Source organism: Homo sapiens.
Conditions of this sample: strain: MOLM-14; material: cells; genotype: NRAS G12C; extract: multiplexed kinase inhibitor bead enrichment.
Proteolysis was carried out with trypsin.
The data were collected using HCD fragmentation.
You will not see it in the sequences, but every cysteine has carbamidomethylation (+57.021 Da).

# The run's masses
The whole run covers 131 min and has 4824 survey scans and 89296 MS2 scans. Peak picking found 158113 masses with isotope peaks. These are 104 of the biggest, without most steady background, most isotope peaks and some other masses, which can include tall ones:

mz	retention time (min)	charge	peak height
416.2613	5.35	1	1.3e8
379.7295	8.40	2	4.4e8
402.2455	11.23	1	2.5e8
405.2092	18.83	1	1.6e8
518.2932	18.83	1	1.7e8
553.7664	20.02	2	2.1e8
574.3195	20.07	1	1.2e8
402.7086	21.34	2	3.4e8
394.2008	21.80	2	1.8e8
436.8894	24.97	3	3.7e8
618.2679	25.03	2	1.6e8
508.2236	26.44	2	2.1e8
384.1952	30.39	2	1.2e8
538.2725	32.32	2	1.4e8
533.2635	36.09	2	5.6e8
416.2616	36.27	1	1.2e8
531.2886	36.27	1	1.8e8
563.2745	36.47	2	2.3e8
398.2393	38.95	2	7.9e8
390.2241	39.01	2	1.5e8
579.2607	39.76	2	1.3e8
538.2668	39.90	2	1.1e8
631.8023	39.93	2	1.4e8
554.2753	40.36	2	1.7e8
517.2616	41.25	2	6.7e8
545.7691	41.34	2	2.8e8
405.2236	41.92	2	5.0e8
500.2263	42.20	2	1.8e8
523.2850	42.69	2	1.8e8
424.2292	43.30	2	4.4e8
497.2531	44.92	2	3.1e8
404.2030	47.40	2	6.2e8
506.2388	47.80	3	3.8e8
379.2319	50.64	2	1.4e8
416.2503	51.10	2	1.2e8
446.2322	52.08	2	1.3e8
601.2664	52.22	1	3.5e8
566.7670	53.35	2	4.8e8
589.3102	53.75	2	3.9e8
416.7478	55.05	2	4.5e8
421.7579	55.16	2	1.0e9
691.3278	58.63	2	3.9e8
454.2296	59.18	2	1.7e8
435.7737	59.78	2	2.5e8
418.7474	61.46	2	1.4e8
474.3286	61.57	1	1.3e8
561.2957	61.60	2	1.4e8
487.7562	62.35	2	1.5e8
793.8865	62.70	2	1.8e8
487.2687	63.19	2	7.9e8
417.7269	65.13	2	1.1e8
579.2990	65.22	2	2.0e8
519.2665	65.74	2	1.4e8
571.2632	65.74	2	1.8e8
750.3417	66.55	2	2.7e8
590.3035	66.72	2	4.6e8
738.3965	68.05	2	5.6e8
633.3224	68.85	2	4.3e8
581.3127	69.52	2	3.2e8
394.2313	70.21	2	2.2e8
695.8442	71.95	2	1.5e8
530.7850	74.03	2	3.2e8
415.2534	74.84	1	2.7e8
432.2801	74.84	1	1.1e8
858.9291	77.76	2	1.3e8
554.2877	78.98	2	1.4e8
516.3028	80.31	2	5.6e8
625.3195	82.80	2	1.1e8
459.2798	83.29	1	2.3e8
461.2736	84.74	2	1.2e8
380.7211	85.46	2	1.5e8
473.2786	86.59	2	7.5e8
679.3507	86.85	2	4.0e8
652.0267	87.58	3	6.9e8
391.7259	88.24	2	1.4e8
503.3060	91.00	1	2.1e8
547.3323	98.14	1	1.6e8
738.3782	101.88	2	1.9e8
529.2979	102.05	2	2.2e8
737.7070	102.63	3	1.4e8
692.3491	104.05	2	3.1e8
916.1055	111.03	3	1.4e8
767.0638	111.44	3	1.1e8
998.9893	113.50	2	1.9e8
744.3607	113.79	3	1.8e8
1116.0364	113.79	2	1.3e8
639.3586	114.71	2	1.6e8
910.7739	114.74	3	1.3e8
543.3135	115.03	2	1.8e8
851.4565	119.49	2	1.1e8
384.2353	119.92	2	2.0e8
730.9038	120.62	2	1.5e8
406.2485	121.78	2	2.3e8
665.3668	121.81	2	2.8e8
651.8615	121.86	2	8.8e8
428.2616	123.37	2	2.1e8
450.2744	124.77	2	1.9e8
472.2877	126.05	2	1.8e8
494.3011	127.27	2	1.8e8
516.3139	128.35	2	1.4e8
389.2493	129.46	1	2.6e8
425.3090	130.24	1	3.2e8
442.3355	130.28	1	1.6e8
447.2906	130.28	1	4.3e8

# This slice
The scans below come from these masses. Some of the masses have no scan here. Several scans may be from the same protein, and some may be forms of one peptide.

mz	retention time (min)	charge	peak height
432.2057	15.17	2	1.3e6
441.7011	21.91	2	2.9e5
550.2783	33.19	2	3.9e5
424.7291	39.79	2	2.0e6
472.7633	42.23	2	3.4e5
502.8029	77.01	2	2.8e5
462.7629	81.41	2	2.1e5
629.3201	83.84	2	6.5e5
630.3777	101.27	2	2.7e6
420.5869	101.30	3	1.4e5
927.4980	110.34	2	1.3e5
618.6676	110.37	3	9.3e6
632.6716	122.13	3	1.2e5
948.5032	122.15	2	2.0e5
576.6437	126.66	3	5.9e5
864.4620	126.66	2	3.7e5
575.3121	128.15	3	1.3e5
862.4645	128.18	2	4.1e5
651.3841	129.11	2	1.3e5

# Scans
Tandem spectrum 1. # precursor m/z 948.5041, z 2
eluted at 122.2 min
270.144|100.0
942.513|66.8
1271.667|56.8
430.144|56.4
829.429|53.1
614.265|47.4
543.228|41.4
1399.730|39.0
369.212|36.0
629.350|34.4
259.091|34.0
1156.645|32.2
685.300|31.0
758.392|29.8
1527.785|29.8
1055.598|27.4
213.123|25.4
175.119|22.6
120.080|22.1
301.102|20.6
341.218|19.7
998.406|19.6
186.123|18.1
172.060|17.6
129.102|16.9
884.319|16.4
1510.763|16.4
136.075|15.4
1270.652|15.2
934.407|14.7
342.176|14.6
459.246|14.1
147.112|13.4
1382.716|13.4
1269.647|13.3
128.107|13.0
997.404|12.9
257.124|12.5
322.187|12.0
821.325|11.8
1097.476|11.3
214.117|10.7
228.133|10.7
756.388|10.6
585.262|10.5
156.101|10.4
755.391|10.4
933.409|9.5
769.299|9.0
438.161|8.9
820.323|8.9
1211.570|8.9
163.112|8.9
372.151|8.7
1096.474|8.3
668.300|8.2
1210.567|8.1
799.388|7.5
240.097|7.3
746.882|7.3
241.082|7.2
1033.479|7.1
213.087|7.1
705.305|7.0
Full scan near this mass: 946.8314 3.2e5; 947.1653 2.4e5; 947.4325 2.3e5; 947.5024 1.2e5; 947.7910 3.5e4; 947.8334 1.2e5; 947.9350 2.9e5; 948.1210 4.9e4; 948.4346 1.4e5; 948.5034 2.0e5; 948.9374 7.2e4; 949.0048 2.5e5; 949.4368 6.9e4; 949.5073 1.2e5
Peak identities: y1 +R = 175.119; y2 +F = 322.187; y3 +H = 459.246; y5 +GL = 629.350; y6 +E = 758.392; y7 +A = 829.429; y8 +L = 942.513; y9 +I = 1055.598; y10 +T = 1156.645; y11 +D = 1271.667; y12 +Q = 1399.730; y13 +Q = 1527.785; b1 +(ac)-I = 156.101; b2 +G = 213.123; b3 +G = 270.144; b4 +V = 369.212; y13-NH3 = 1510.763; y13-H2O++ = 755.391; a1 = 128.107; a4 = 341.218; int(GGV) = 214.117; int(VQ) = 228.133; int(QQ) = 257.124; int(GGVQ) = 342.176; int(QQD) = 372.151; immonium F = 120.080
Suggested sequence: (ac)-IGGVQQDTILAEGLHFR, 90%

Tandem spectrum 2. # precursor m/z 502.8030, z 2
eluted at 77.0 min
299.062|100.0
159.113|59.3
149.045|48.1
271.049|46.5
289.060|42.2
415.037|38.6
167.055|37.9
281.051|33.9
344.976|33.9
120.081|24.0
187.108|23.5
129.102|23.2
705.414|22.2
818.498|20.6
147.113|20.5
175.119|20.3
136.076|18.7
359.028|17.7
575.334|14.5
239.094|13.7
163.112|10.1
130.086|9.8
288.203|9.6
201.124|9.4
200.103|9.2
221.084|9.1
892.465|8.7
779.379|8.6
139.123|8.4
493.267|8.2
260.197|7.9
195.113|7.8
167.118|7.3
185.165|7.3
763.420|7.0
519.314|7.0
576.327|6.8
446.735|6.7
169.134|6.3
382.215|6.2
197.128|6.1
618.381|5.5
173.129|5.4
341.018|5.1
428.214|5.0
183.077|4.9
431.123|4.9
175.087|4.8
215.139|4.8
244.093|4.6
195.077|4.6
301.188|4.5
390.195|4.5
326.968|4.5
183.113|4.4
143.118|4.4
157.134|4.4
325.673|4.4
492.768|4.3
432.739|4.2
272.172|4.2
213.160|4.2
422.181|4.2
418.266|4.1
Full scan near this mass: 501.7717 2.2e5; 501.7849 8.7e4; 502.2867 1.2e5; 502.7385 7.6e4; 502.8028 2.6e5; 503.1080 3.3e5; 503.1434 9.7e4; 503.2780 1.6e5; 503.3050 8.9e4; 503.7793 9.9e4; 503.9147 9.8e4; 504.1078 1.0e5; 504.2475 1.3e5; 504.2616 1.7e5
Peak identities: y1 +K = 147.113; y2 +L = 260.197; y4 +SA = 418.266; y5 +T = 519.314; y6 +V = 618.381; y7 +S = 705.414; y8 +I = 818.498; b2 +SV = 187.108; y1-H2O = 129.102; y1-NH3 = 130.086; a2 = 159.113
Suggested sequence: SVISVTSALK, 99%

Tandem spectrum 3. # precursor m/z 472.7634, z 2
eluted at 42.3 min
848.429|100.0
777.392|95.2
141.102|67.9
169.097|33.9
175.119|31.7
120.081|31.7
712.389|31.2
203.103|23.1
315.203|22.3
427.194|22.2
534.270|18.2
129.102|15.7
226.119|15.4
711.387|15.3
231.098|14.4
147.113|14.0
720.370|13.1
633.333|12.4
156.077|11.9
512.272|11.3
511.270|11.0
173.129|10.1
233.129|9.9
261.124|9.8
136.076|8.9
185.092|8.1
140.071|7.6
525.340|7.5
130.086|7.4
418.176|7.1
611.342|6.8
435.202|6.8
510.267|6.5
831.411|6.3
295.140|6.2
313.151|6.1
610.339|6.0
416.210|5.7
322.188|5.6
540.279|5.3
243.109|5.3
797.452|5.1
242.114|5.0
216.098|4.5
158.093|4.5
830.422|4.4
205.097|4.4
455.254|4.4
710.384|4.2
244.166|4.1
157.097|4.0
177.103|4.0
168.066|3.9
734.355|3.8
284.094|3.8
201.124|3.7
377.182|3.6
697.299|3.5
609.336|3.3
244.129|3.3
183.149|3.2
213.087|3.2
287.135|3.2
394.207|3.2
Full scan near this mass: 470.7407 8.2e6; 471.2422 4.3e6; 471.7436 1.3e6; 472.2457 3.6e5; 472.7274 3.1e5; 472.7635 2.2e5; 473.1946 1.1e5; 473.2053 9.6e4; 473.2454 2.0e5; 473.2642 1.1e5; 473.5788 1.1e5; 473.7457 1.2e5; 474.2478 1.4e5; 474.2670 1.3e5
Peak identities: y1 +K = 147.113; y3 +PA = 315.203; y5 +PI = 525.340; y8 +GSQ = 797.452; b2 +FG = 205.097; y1-H2O = 129.102; y1-NH3 = 130.086; y2-NH3 = 201.124; a2 = 177.103; immonium F = 120.081
Suggested sequence: FGSQPIPAK, 90%

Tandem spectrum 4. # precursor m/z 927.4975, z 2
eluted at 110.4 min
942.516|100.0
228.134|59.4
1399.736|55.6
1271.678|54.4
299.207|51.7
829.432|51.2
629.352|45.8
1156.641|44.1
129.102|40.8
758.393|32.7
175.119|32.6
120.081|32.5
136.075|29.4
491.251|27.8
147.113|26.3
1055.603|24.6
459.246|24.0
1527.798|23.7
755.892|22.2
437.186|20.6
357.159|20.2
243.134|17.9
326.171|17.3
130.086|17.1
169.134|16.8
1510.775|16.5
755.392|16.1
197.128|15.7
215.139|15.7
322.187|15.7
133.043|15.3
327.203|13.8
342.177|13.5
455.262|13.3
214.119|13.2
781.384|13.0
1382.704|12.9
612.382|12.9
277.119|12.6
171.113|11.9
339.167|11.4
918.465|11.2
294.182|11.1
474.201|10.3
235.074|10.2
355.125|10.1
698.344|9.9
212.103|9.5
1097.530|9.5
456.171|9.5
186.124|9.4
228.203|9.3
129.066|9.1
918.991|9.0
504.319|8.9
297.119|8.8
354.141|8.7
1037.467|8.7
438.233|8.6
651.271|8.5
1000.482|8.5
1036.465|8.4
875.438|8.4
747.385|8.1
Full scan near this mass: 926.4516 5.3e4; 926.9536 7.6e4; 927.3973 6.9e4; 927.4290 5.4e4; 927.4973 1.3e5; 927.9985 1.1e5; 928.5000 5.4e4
Compared with scan 1, the neutral mass is about 42.01 Da lighter. The peaks in common include that scan's y6, y7, y8, y9, y10, y11, y12 and y13. Moved by the same mass: that scan's b2 to 171.113, b3 to 228.134, b4 to 327.203.
Peak identities: y1 +R = 175.119; y2 +F = 322.187; y3 +H = 459.246; y5 +GL = 629.352; y6 +E = 758.393; y7 +A = 829.432; y8 +L = 942.516; y9 +I = 1055.603; y10 +T = 1156.641; y11 +D = 1271.678; y12 +Q = 1399.736; y13 +Q = 1527.798; b2 +IG = 171.113; b3 +G = 228.134; b4 +V = 327.203; b5 +Q = 455.262; b7 +QD = 698.344; y12-NH3 = 1382.704; y13-NH3 = 1510.775; y13-H2O++ = 755.392; y13-NH3++ = 755.892; b5-NH3 = 438.233; b8-H2O = 781.384; a4 = 299.207; precursor-NH3++ = 918.991; int(TI-H2O) = 197.128; int(GGV) = 214.119; int(TI) = 215.139; int(GGVQ) = 342.177; immonium F = 120.081
Suggested sequence: IGGVQQDTILAEGLHFR, 99%

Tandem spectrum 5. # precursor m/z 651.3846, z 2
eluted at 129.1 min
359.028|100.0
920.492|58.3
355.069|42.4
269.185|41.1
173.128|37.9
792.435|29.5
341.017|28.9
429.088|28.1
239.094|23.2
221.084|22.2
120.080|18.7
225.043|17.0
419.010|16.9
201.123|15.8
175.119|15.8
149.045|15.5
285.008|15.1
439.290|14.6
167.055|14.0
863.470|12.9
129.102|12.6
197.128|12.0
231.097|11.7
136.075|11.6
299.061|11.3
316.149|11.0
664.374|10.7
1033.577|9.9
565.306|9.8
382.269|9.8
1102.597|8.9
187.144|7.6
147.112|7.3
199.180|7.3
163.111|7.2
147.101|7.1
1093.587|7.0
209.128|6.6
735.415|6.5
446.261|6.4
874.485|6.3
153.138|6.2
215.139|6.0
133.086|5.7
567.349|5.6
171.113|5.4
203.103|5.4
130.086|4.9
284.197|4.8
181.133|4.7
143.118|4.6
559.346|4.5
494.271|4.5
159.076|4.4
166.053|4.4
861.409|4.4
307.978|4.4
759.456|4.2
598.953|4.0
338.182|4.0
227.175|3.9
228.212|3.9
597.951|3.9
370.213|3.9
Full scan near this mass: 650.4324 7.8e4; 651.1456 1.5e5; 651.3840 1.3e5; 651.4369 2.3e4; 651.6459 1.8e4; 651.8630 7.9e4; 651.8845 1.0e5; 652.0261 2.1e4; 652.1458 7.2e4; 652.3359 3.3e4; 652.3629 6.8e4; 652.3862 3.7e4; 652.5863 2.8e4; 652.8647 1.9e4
Peak identities: y1 +R = 175.119; y4 +YGV = 494.271; y5 +A = 565.306; y6 +V = 664.374; y7 +A = 735.415; y8 +G = 792.435; y9 +A = 863.470; y10 +G = 920.492; y11 +L = 1033.577; b2 +(ac)-LL = 269.185; b3 +L = 382.269; b4 +G = 439.290; b6 +AG = 567.349; int(LLG) = 284.197; immonium Y = 136.075
Suggested sequence: (ac)-LLLGAGAVAYGVR, 85%

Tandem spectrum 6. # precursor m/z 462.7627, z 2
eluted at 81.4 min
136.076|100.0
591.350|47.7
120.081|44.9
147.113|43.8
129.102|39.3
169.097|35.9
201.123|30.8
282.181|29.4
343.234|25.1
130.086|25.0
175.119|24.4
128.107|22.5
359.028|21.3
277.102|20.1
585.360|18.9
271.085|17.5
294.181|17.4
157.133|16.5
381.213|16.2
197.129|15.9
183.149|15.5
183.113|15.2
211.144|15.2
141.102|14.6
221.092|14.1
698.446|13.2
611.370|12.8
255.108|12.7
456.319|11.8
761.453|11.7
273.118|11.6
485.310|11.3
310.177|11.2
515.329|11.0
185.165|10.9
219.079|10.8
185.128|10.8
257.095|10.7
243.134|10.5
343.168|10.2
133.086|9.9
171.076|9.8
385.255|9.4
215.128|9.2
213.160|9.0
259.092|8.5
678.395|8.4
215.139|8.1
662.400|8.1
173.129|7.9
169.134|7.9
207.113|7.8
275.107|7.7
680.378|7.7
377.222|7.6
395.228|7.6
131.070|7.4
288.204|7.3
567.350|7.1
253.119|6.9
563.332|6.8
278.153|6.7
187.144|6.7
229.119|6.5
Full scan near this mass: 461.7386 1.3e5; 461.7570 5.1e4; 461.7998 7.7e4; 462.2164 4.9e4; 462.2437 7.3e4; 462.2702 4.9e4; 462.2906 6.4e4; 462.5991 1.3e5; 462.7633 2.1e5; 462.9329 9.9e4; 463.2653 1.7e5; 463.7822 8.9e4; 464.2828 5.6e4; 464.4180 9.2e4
Peak identities: y1 +K = 147.113; y2 +Y = 310.177; y3 +A = 381.213; y5 +PL = 591.350; y7 +GI = 761.453; b2 +YG = 221.092; y1-H2O = 129.102; y1-NH3 = 130.086; int(PLA) = 282.181; immonium Y = 136.076
Suggested sequence: YGIPLAYK, 99%

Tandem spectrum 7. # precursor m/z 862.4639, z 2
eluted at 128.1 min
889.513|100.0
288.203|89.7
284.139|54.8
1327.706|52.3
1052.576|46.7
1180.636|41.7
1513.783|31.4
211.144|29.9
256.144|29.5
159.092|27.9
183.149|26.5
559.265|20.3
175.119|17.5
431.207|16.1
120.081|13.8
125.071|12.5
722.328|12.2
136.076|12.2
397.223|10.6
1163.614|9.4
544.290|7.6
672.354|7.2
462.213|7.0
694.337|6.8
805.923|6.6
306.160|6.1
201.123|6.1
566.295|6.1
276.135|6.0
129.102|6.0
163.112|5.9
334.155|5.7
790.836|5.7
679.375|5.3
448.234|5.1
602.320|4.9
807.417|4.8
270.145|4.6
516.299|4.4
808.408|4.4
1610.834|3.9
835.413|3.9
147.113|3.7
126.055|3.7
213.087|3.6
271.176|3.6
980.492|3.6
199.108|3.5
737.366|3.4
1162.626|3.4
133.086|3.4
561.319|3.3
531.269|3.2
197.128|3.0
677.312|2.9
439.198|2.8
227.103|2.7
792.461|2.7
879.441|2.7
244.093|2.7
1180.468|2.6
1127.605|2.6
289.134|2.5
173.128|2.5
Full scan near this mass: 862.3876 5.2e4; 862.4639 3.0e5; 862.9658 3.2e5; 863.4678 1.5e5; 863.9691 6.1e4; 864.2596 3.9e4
Peak identities: y1 +R = 175.119; y2 +I = 288.203; y4 +YD = 566.295; y5 +I = 679.375; y6 +I = 792.461; y7 +P = 889.513; y8 +Y = 1052.576; y9 +Q = 1180.636; y10 +F = 1327.706; y11 +W = 1513.783; y12 +P = 1610.834; y12++ = 805.923; b2 +IP = 211.144; b3 +W = 397.223; b4 +F = 544.290; b5 +Q = 672.354; b6 +Y = 835.413; y2-NH3 = 271.176; y9-H2O = 1162.626; y9-NH3 = 1163.614; a2 = 183.149; a4 = 516.299; a6 = 807.417; int(PW-CO) = 256.144; int(FQ) = 276.135; int(PW) = 284.139; int(WF-CO) = 306.160; int(WF) = 334.155; int(PWF) = 431.207; int(FQY) = 439.198; int(WFQ) = 462.213; int(PWFQ) = 559.265; int(PIIYD) = 602.320; int(PWFQY) = 722.328; immonium F = 120.081; immonium Y = 136.076; immonium W = 159.092
Suggested sequence: IPWFQYPIIYDIR, 99%

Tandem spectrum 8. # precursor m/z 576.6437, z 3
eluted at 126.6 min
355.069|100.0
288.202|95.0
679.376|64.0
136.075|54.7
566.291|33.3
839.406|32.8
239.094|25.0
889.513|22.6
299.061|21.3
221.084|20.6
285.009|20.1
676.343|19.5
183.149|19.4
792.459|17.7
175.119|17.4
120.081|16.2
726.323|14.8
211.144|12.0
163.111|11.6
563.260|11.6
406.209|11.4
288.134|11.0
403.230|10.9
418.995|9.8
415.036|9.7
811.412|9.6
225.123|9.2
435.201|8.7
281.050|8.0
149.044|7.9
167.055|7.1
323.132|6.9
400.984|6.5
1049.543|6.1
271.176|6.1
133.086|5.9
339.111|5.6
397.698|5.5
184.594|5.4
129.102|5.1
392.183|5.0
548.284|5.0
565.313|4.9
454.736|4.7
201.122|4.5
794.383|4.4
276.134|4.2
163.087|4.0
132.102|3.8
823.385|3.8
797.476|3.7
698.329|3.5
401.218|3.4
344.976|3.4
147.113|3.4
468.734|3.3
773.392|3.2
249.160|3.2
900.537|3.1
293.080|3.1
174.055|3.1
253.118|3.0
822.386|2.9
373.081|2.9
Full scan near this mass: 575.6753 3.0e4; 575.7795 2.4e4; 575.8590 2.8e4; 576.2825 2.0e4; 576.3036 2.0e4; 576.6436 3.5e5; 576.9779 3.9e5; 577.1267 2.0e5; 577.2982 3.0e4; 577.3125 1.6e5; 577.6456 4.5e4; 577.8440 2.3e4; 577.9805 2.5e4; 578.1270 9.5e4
Relative to scan 7, the neutral mass is about 4.00 Da heavier. The peaks in common include that scan's b2, y1, y2, y4, y5, y6 and y7. Moved by the same mass: that scan's b3 to 401.218, b4 to 548.284, b5 to 676.343, b6 to 839.406.
Peak identities: y1 +R = 175.119; y2 +I = 288.202; y3 +D = 403.230; y4 +Y = 566.291; y5 +I = 679.376; y6 +I = 792.459; y7 +P = 889.513; b2 +IP = 211.144; b3 +W(kyn) = 401.218; b4 +F = 548.284; b5 +Q = 676.343; b6 +Y = 839.406; b8 +PI = 1049.543; y2-NH3 = 271.176; b6-NH3 = 822.386; a2 = 183.149; a6 = 811.412; int(FQ) = 276.134; int(PW(kyn)) = 288.134; int(IYD) = 392.183; int(PW(kyn)F) = 435.201; int(PW(kyn)FQ) = 563.260; int(PW(kyn)FQY) = 726.323; immonium F = 120.081; immonium Y = 136.075
Suggested sequence: IPW(kyn)FQYPIIYDIR, 90%

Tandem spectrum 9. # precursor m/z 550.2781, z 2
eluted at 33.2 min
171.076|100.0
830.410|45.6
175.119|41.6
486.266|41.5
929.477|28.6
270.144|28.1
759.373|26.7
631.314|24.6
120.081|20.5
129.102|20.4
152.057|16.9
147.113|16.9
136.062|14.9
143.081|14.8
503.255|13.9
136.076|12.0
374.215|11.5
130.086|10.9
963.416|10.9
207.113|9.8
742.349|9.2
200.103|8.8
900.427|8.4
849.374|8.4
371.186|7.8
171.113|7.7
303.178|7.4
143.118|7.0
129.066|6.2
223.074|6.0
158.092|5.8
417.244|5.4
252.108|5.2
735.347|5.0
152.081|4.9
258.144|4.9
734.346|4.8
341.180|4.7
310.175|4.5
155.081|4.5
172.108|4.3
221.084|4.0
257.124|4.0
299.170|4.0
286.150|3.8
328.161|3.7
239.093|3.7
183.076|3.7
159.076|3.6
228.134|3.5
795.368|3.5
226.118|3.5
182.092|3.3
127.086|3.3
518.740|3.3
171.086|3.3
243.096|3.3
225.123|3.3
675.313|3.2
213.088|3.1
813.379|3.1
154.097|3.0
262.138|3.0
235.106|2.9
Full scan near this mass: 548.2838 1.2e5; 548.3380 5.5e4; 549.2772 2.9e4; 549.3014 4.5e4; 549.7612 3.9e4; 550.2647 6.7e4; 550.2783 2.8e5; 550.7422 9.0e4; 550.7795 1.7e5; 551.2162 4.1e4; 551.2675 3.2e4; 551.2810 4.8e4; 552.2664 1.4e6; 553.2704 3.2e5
Peak identities: y1 +R = 175.119; y2 +Q = 303.178; y3 +A = 374.215; y4 +E = 503.255; y5 +Q = 631.314; y6 +Q = 759.373; y7 +A = 830.410; y8 +V = 929.477; b1 +(ac)-Q = 171.076; b2 +V = 270.144; b3 +A = 341.180; y1-NH3 = 158.092; y2-NH3 = 286.150; y6-NH3 = 742.349; y6-H2O++ = 371.186; y7-NH3 = 813.379; a1 = 143.081; int(VA-CO) = 143.118; int(VA) = 171.113; int(AQ-CO) = 172.108; int(AQ) = 200.103; int(QQ) = 257.124; int(VAQ) = 299.170; int(AQQ) = 328.161
Suggested sequence: (ac)-QVAQQEAQR, 90%

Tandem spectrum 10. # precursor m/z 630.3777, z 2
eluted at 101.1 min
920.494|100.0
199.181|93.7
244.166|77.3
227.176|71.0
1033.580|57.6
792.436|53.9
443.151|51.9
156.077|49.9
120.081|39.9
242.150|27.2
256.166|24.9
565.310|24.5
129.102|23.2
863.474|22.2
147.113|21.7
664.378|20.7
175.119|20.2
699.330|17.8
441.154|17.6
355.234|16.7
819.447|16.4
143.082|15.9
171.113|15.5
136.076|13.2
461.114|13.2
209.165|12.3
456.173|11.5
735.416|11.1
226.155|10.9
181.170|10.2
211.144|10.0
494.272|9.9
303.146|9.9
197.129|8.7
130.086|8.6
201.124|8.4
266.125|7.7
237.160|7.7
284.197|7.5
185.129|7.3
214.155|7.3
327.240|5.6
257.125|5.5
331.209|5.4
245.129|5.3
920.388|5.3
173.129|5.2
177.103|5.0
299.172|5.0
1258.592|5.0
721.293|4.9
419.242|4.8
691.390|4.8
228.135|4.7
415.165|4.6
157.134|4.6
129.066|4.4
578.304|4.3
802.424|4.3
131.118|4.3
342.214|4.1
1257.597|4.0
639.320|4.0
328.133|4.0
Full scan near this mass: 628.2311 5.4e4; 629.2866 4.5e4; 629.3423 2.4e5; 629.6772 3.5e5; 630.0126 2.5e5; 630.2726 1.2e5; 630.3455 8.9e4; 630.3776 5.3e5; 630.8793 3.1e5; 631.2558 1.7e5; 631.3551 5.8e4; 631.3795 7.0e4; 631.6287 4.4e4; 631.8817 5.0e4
Relative to scan 5, this peptide measures about 42.01 Da lighter. The peaks in common include scan 5's y4, y5, y6, y7, y8, y9, y10 and y11. Shifted by that mass: that scan's b2 to 227.176.
Peak identities: y1 +R = 175.119; y3 +GV = 331.209; y4 +Y = 494.272; y5 +A = 565.310; y6 +V = 664.378; y7 +A = 735.416; y8 +G = 792.436; y9 +A = 863.474; y10 +G = 920.494; y11 +L = 1033.580; b2 +LL = 227.176; b2-H2O = 209.165; a2 = 199.181; int(GA) = 129.066; int(LG) = 171.113; int(GAV) = 228.135; int(LGA) = 242.150; int(GAGA) = 257.125; int(LLG) = 284.197; int(LGAG) = 299.172; int(LLGA) = 355.234; immonium Y = 136.076
Suggested sequence: LLLGAGAVAYGVR, 99%

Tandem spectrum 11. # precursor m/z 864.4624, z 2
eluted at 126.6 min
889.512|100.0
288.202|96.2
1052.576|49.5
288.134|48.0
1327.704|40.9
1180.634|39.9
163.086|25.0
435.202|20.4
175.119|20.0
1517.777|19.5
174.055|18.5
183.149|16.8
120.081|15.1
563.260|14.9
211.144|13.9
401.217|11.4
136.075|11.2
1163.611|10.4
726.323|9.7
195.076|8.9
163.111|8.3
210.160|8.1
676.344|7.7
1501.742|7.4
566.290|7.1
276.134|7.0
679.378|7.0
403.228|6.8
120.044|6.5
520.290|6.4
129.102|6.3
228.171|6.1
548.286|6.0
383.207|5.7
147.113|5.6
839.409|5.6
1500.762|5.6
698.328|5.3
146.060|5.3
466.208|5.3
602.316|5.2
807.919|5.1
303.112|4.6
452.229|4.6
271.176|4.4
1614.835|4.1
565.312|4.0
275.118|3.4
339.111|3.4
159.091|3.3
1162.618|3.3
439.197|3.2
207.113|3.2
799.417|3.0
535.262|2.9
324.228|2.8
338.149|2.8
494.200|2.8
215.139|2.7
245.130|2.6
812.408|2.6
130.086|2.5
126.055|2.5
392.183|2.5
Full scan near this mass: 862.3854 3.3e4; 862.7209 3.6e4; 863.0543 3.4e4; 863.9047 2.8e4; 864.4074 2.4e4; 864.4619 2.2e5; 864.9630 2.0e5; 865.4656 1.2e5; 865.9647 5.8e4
Same neutral mass as scan 8, at another charge and at about the same time. Recurring here: scan 8's b5, b6, y1, y2, y3, y4, y5 and y7.
Peak identities: y1 +R = 175.119; y2 +I = 288.202; y3 +D = 403.228; y4 +Y = 566.290; y5 +I = 679.378; y7 +PI = 889.512; y8 +Y = 1052.576; y9 +Q = 1180.634; y10 +F = 1327.704; y11 +W(kyn) = 1517.777; y12 +P = 1614.835; y12++ = 807.919; b2 +IP = 211.144; b3 +W(kyn) = 401.217; b4 +F = 548.286; b5 +Q = 676.344; b6 +Y = 839.409; b9 +PII = 1162.618; y2-NH3 = 271.176; y9-NH3 = 1163.611; y11-NH3 = 1500.762; b3-H2O = 383.207; a2 = 183.149; a4 = 520.290; int(FQ) = 276.134; int(PW(kyn)) = 288.134; int(PII) = 324.228; int(W(kyn)F) = 338.149; int(IYD) = 392.183; int(PW(kyn)F) = 435.202; int(FQY) = 439.197; int(W(kyn)FQ) = 466.208; int(PW(kyn)FQ) = 563.260; int(PIIYD) = 602.316; int(PW(kyn)FQY) = 726.323; immonium F = 120.081; immonium Y = 136.075; immonium W = 159.091
Suggested sequence: IPW(kyn)FQYPIIYDIR, 90%

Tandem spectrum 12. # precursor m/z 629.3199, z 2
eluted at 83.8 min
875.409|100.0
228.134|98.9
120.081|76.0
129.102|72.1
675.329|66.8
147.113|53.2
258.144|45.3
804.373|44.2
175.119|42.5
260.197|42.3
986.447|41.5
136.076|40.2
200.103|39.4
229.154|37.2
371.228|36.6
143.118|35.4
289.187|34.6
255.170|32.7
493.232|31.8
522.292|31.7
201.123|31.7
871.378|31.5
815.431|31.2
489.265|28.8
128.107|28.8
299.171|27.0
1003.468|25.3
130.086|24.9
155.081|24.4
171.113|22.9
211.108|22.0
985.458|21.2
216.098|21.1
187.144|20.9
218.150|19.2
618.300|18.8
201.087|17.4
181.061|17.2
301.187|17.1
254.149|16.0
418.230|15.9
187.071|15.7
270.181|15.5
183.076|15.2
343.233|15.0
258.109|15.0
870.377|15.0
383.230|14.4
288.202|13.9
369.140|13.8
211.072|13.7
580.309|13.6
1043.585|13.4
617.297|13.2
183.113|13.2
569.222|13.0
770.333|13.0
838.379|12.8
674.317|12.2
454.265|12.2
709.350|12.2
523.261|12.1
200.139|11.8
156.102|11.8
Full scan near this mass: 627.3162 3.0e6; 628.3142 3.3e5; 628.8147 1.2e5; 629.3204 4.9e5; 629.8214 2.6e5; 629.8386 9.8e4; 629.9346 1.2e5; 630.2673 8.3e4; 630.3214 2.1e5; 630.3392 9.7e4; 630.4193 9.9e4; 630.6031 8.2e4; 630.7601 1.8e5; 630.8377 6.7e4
Peak identities: y1 +K = 147.113; y2 +A = 218.150; y3 +A = 289.187; y4 +E = 418.230; y5 +A = 489.265; y7 +GE = 675.329; y8 +E = 804.373; y9 +A = 875.409; y10 +Q = 1003.468; b1 +(ac)-I = 156.102; b2 +V = 255.170; b3 +Q = 383.230; b4 +A = 454.265; y1-H2O = 129.102; y1-NH3 = 130.086; y2-H2O = 200.139; y2-NH3 = 201.123; y10-H2O = 985.458; y10-NH3 = 986.447; y10-H2O++ = 493.232; a1 = 128.107; int(AEG) = 258.109; int(VQA) = 299.171
Suggested sequence: (ac)-IVQAEGEAEAAK, 90%

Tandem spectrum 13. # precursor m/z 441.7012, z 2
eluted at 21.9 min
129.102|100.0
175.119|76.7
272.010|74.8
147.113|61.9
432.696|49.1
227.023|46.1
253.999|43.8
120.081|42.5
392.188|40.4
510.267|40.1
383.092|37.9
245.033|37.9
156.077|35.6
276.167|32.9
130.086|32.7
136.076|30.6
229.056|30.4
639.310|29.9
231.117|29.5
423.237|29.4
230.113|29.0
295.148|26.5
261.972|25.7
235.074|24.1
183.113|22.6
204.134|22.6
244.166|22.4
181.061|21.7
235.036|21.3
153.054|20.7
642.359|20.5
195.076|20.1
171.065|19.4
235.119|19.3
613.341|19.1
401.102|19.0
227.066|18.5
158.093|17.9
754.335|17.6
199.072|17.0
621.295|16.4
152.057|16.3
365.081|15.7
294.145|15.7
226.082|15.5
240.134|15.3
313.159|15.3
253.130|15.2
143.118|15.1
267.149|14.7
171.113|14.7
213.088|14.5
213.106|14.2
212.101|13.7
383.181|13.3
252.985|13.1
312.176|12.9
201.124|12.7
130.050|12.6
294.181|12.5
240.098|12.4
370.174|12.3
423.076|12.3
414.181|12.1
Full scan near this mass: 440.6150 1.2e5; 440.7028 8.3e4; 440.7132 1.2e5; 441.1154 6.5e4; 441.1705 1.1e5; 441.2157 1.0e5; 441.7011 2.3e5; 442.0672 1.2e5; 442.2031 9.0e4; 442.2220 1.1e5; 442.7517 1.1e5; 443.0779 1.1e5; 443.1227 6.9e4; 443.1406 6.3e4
Peak identities: y1 +R = 175.119; y2 +T = 276.167; y3 +F = 423.237; y4 +S = 510.267; y5 +E = 639.310; y6 +D = 754.335; y1-NH3 = 158.093; y5-H2O = 621.295; b2-H2O = 226.082; b2-NH3 = 227.066; precursor-H2O++ = 432.696; immonium F = 120.081
Suggested sequence: QDESFTR, 99%

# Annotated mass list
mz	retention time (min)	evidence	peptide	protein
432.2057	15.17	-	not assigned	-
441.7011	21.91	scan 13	QDESFTR	PHB2
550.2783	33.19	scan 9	(ac)-QVAQQEAQR	PHB2
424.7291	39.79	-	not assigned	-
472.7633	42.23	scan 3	FGSQPIPAK	NEK1
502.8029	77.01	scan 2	SVISVTSALK	NEK1
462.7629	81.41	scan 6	YGIPLAYK	NEK1
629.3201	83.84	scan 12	(ac)-IVQAEGEAEAAK	PHB2
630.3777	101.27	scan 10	LLLGAGAVAYGVR	PHB2
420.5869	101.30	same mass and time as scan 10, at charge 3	LLLGAGAVAYGVR	PHB2
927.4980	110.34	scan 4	IGGVQQDTILAEGLHFR	PHB2
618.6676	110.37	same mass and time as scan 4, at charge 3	IGGVQQDTILAEGLHFR	PHB2
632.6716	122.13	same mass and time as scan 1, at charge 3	(ac)-IGGVQQDTILAEGLHFR	PHB2
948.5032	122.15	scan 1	(ac)-IGGVQQDTILAEGLHFR	PHB2
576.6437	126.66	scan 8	IPW(kyn)FQYPIIYDIR	PHB2
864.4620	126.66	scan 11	IPW(kyn)FQYPIIYDIR	PHB2
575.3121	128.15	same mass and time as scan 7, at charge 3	IPWFQYPIIYDIR	PHB2
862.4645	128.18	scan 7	IPWFQYPIIYDIR	PHB2
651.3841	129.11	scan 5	(ac)-LLLGAGAVAYGVR	PHB2

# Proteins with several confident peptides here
- Scans 1, 4, 5, 7, 8, 9, 10, 11, 12 and 13: 6 peptides of Prohibitin-2 (PHB2, Q99623). These scans cover residues 25-37, 55-84, 201-209, 225-236 and 283-289 of its 299 residues.
- Scans 2, 3 and 6: 3 peptides of Serine/threonine-protein kinase Nek1 (NEK1, Q96PY6). These scans cover residues 283-291, 315-322 and 672-681 of its 1258 residues.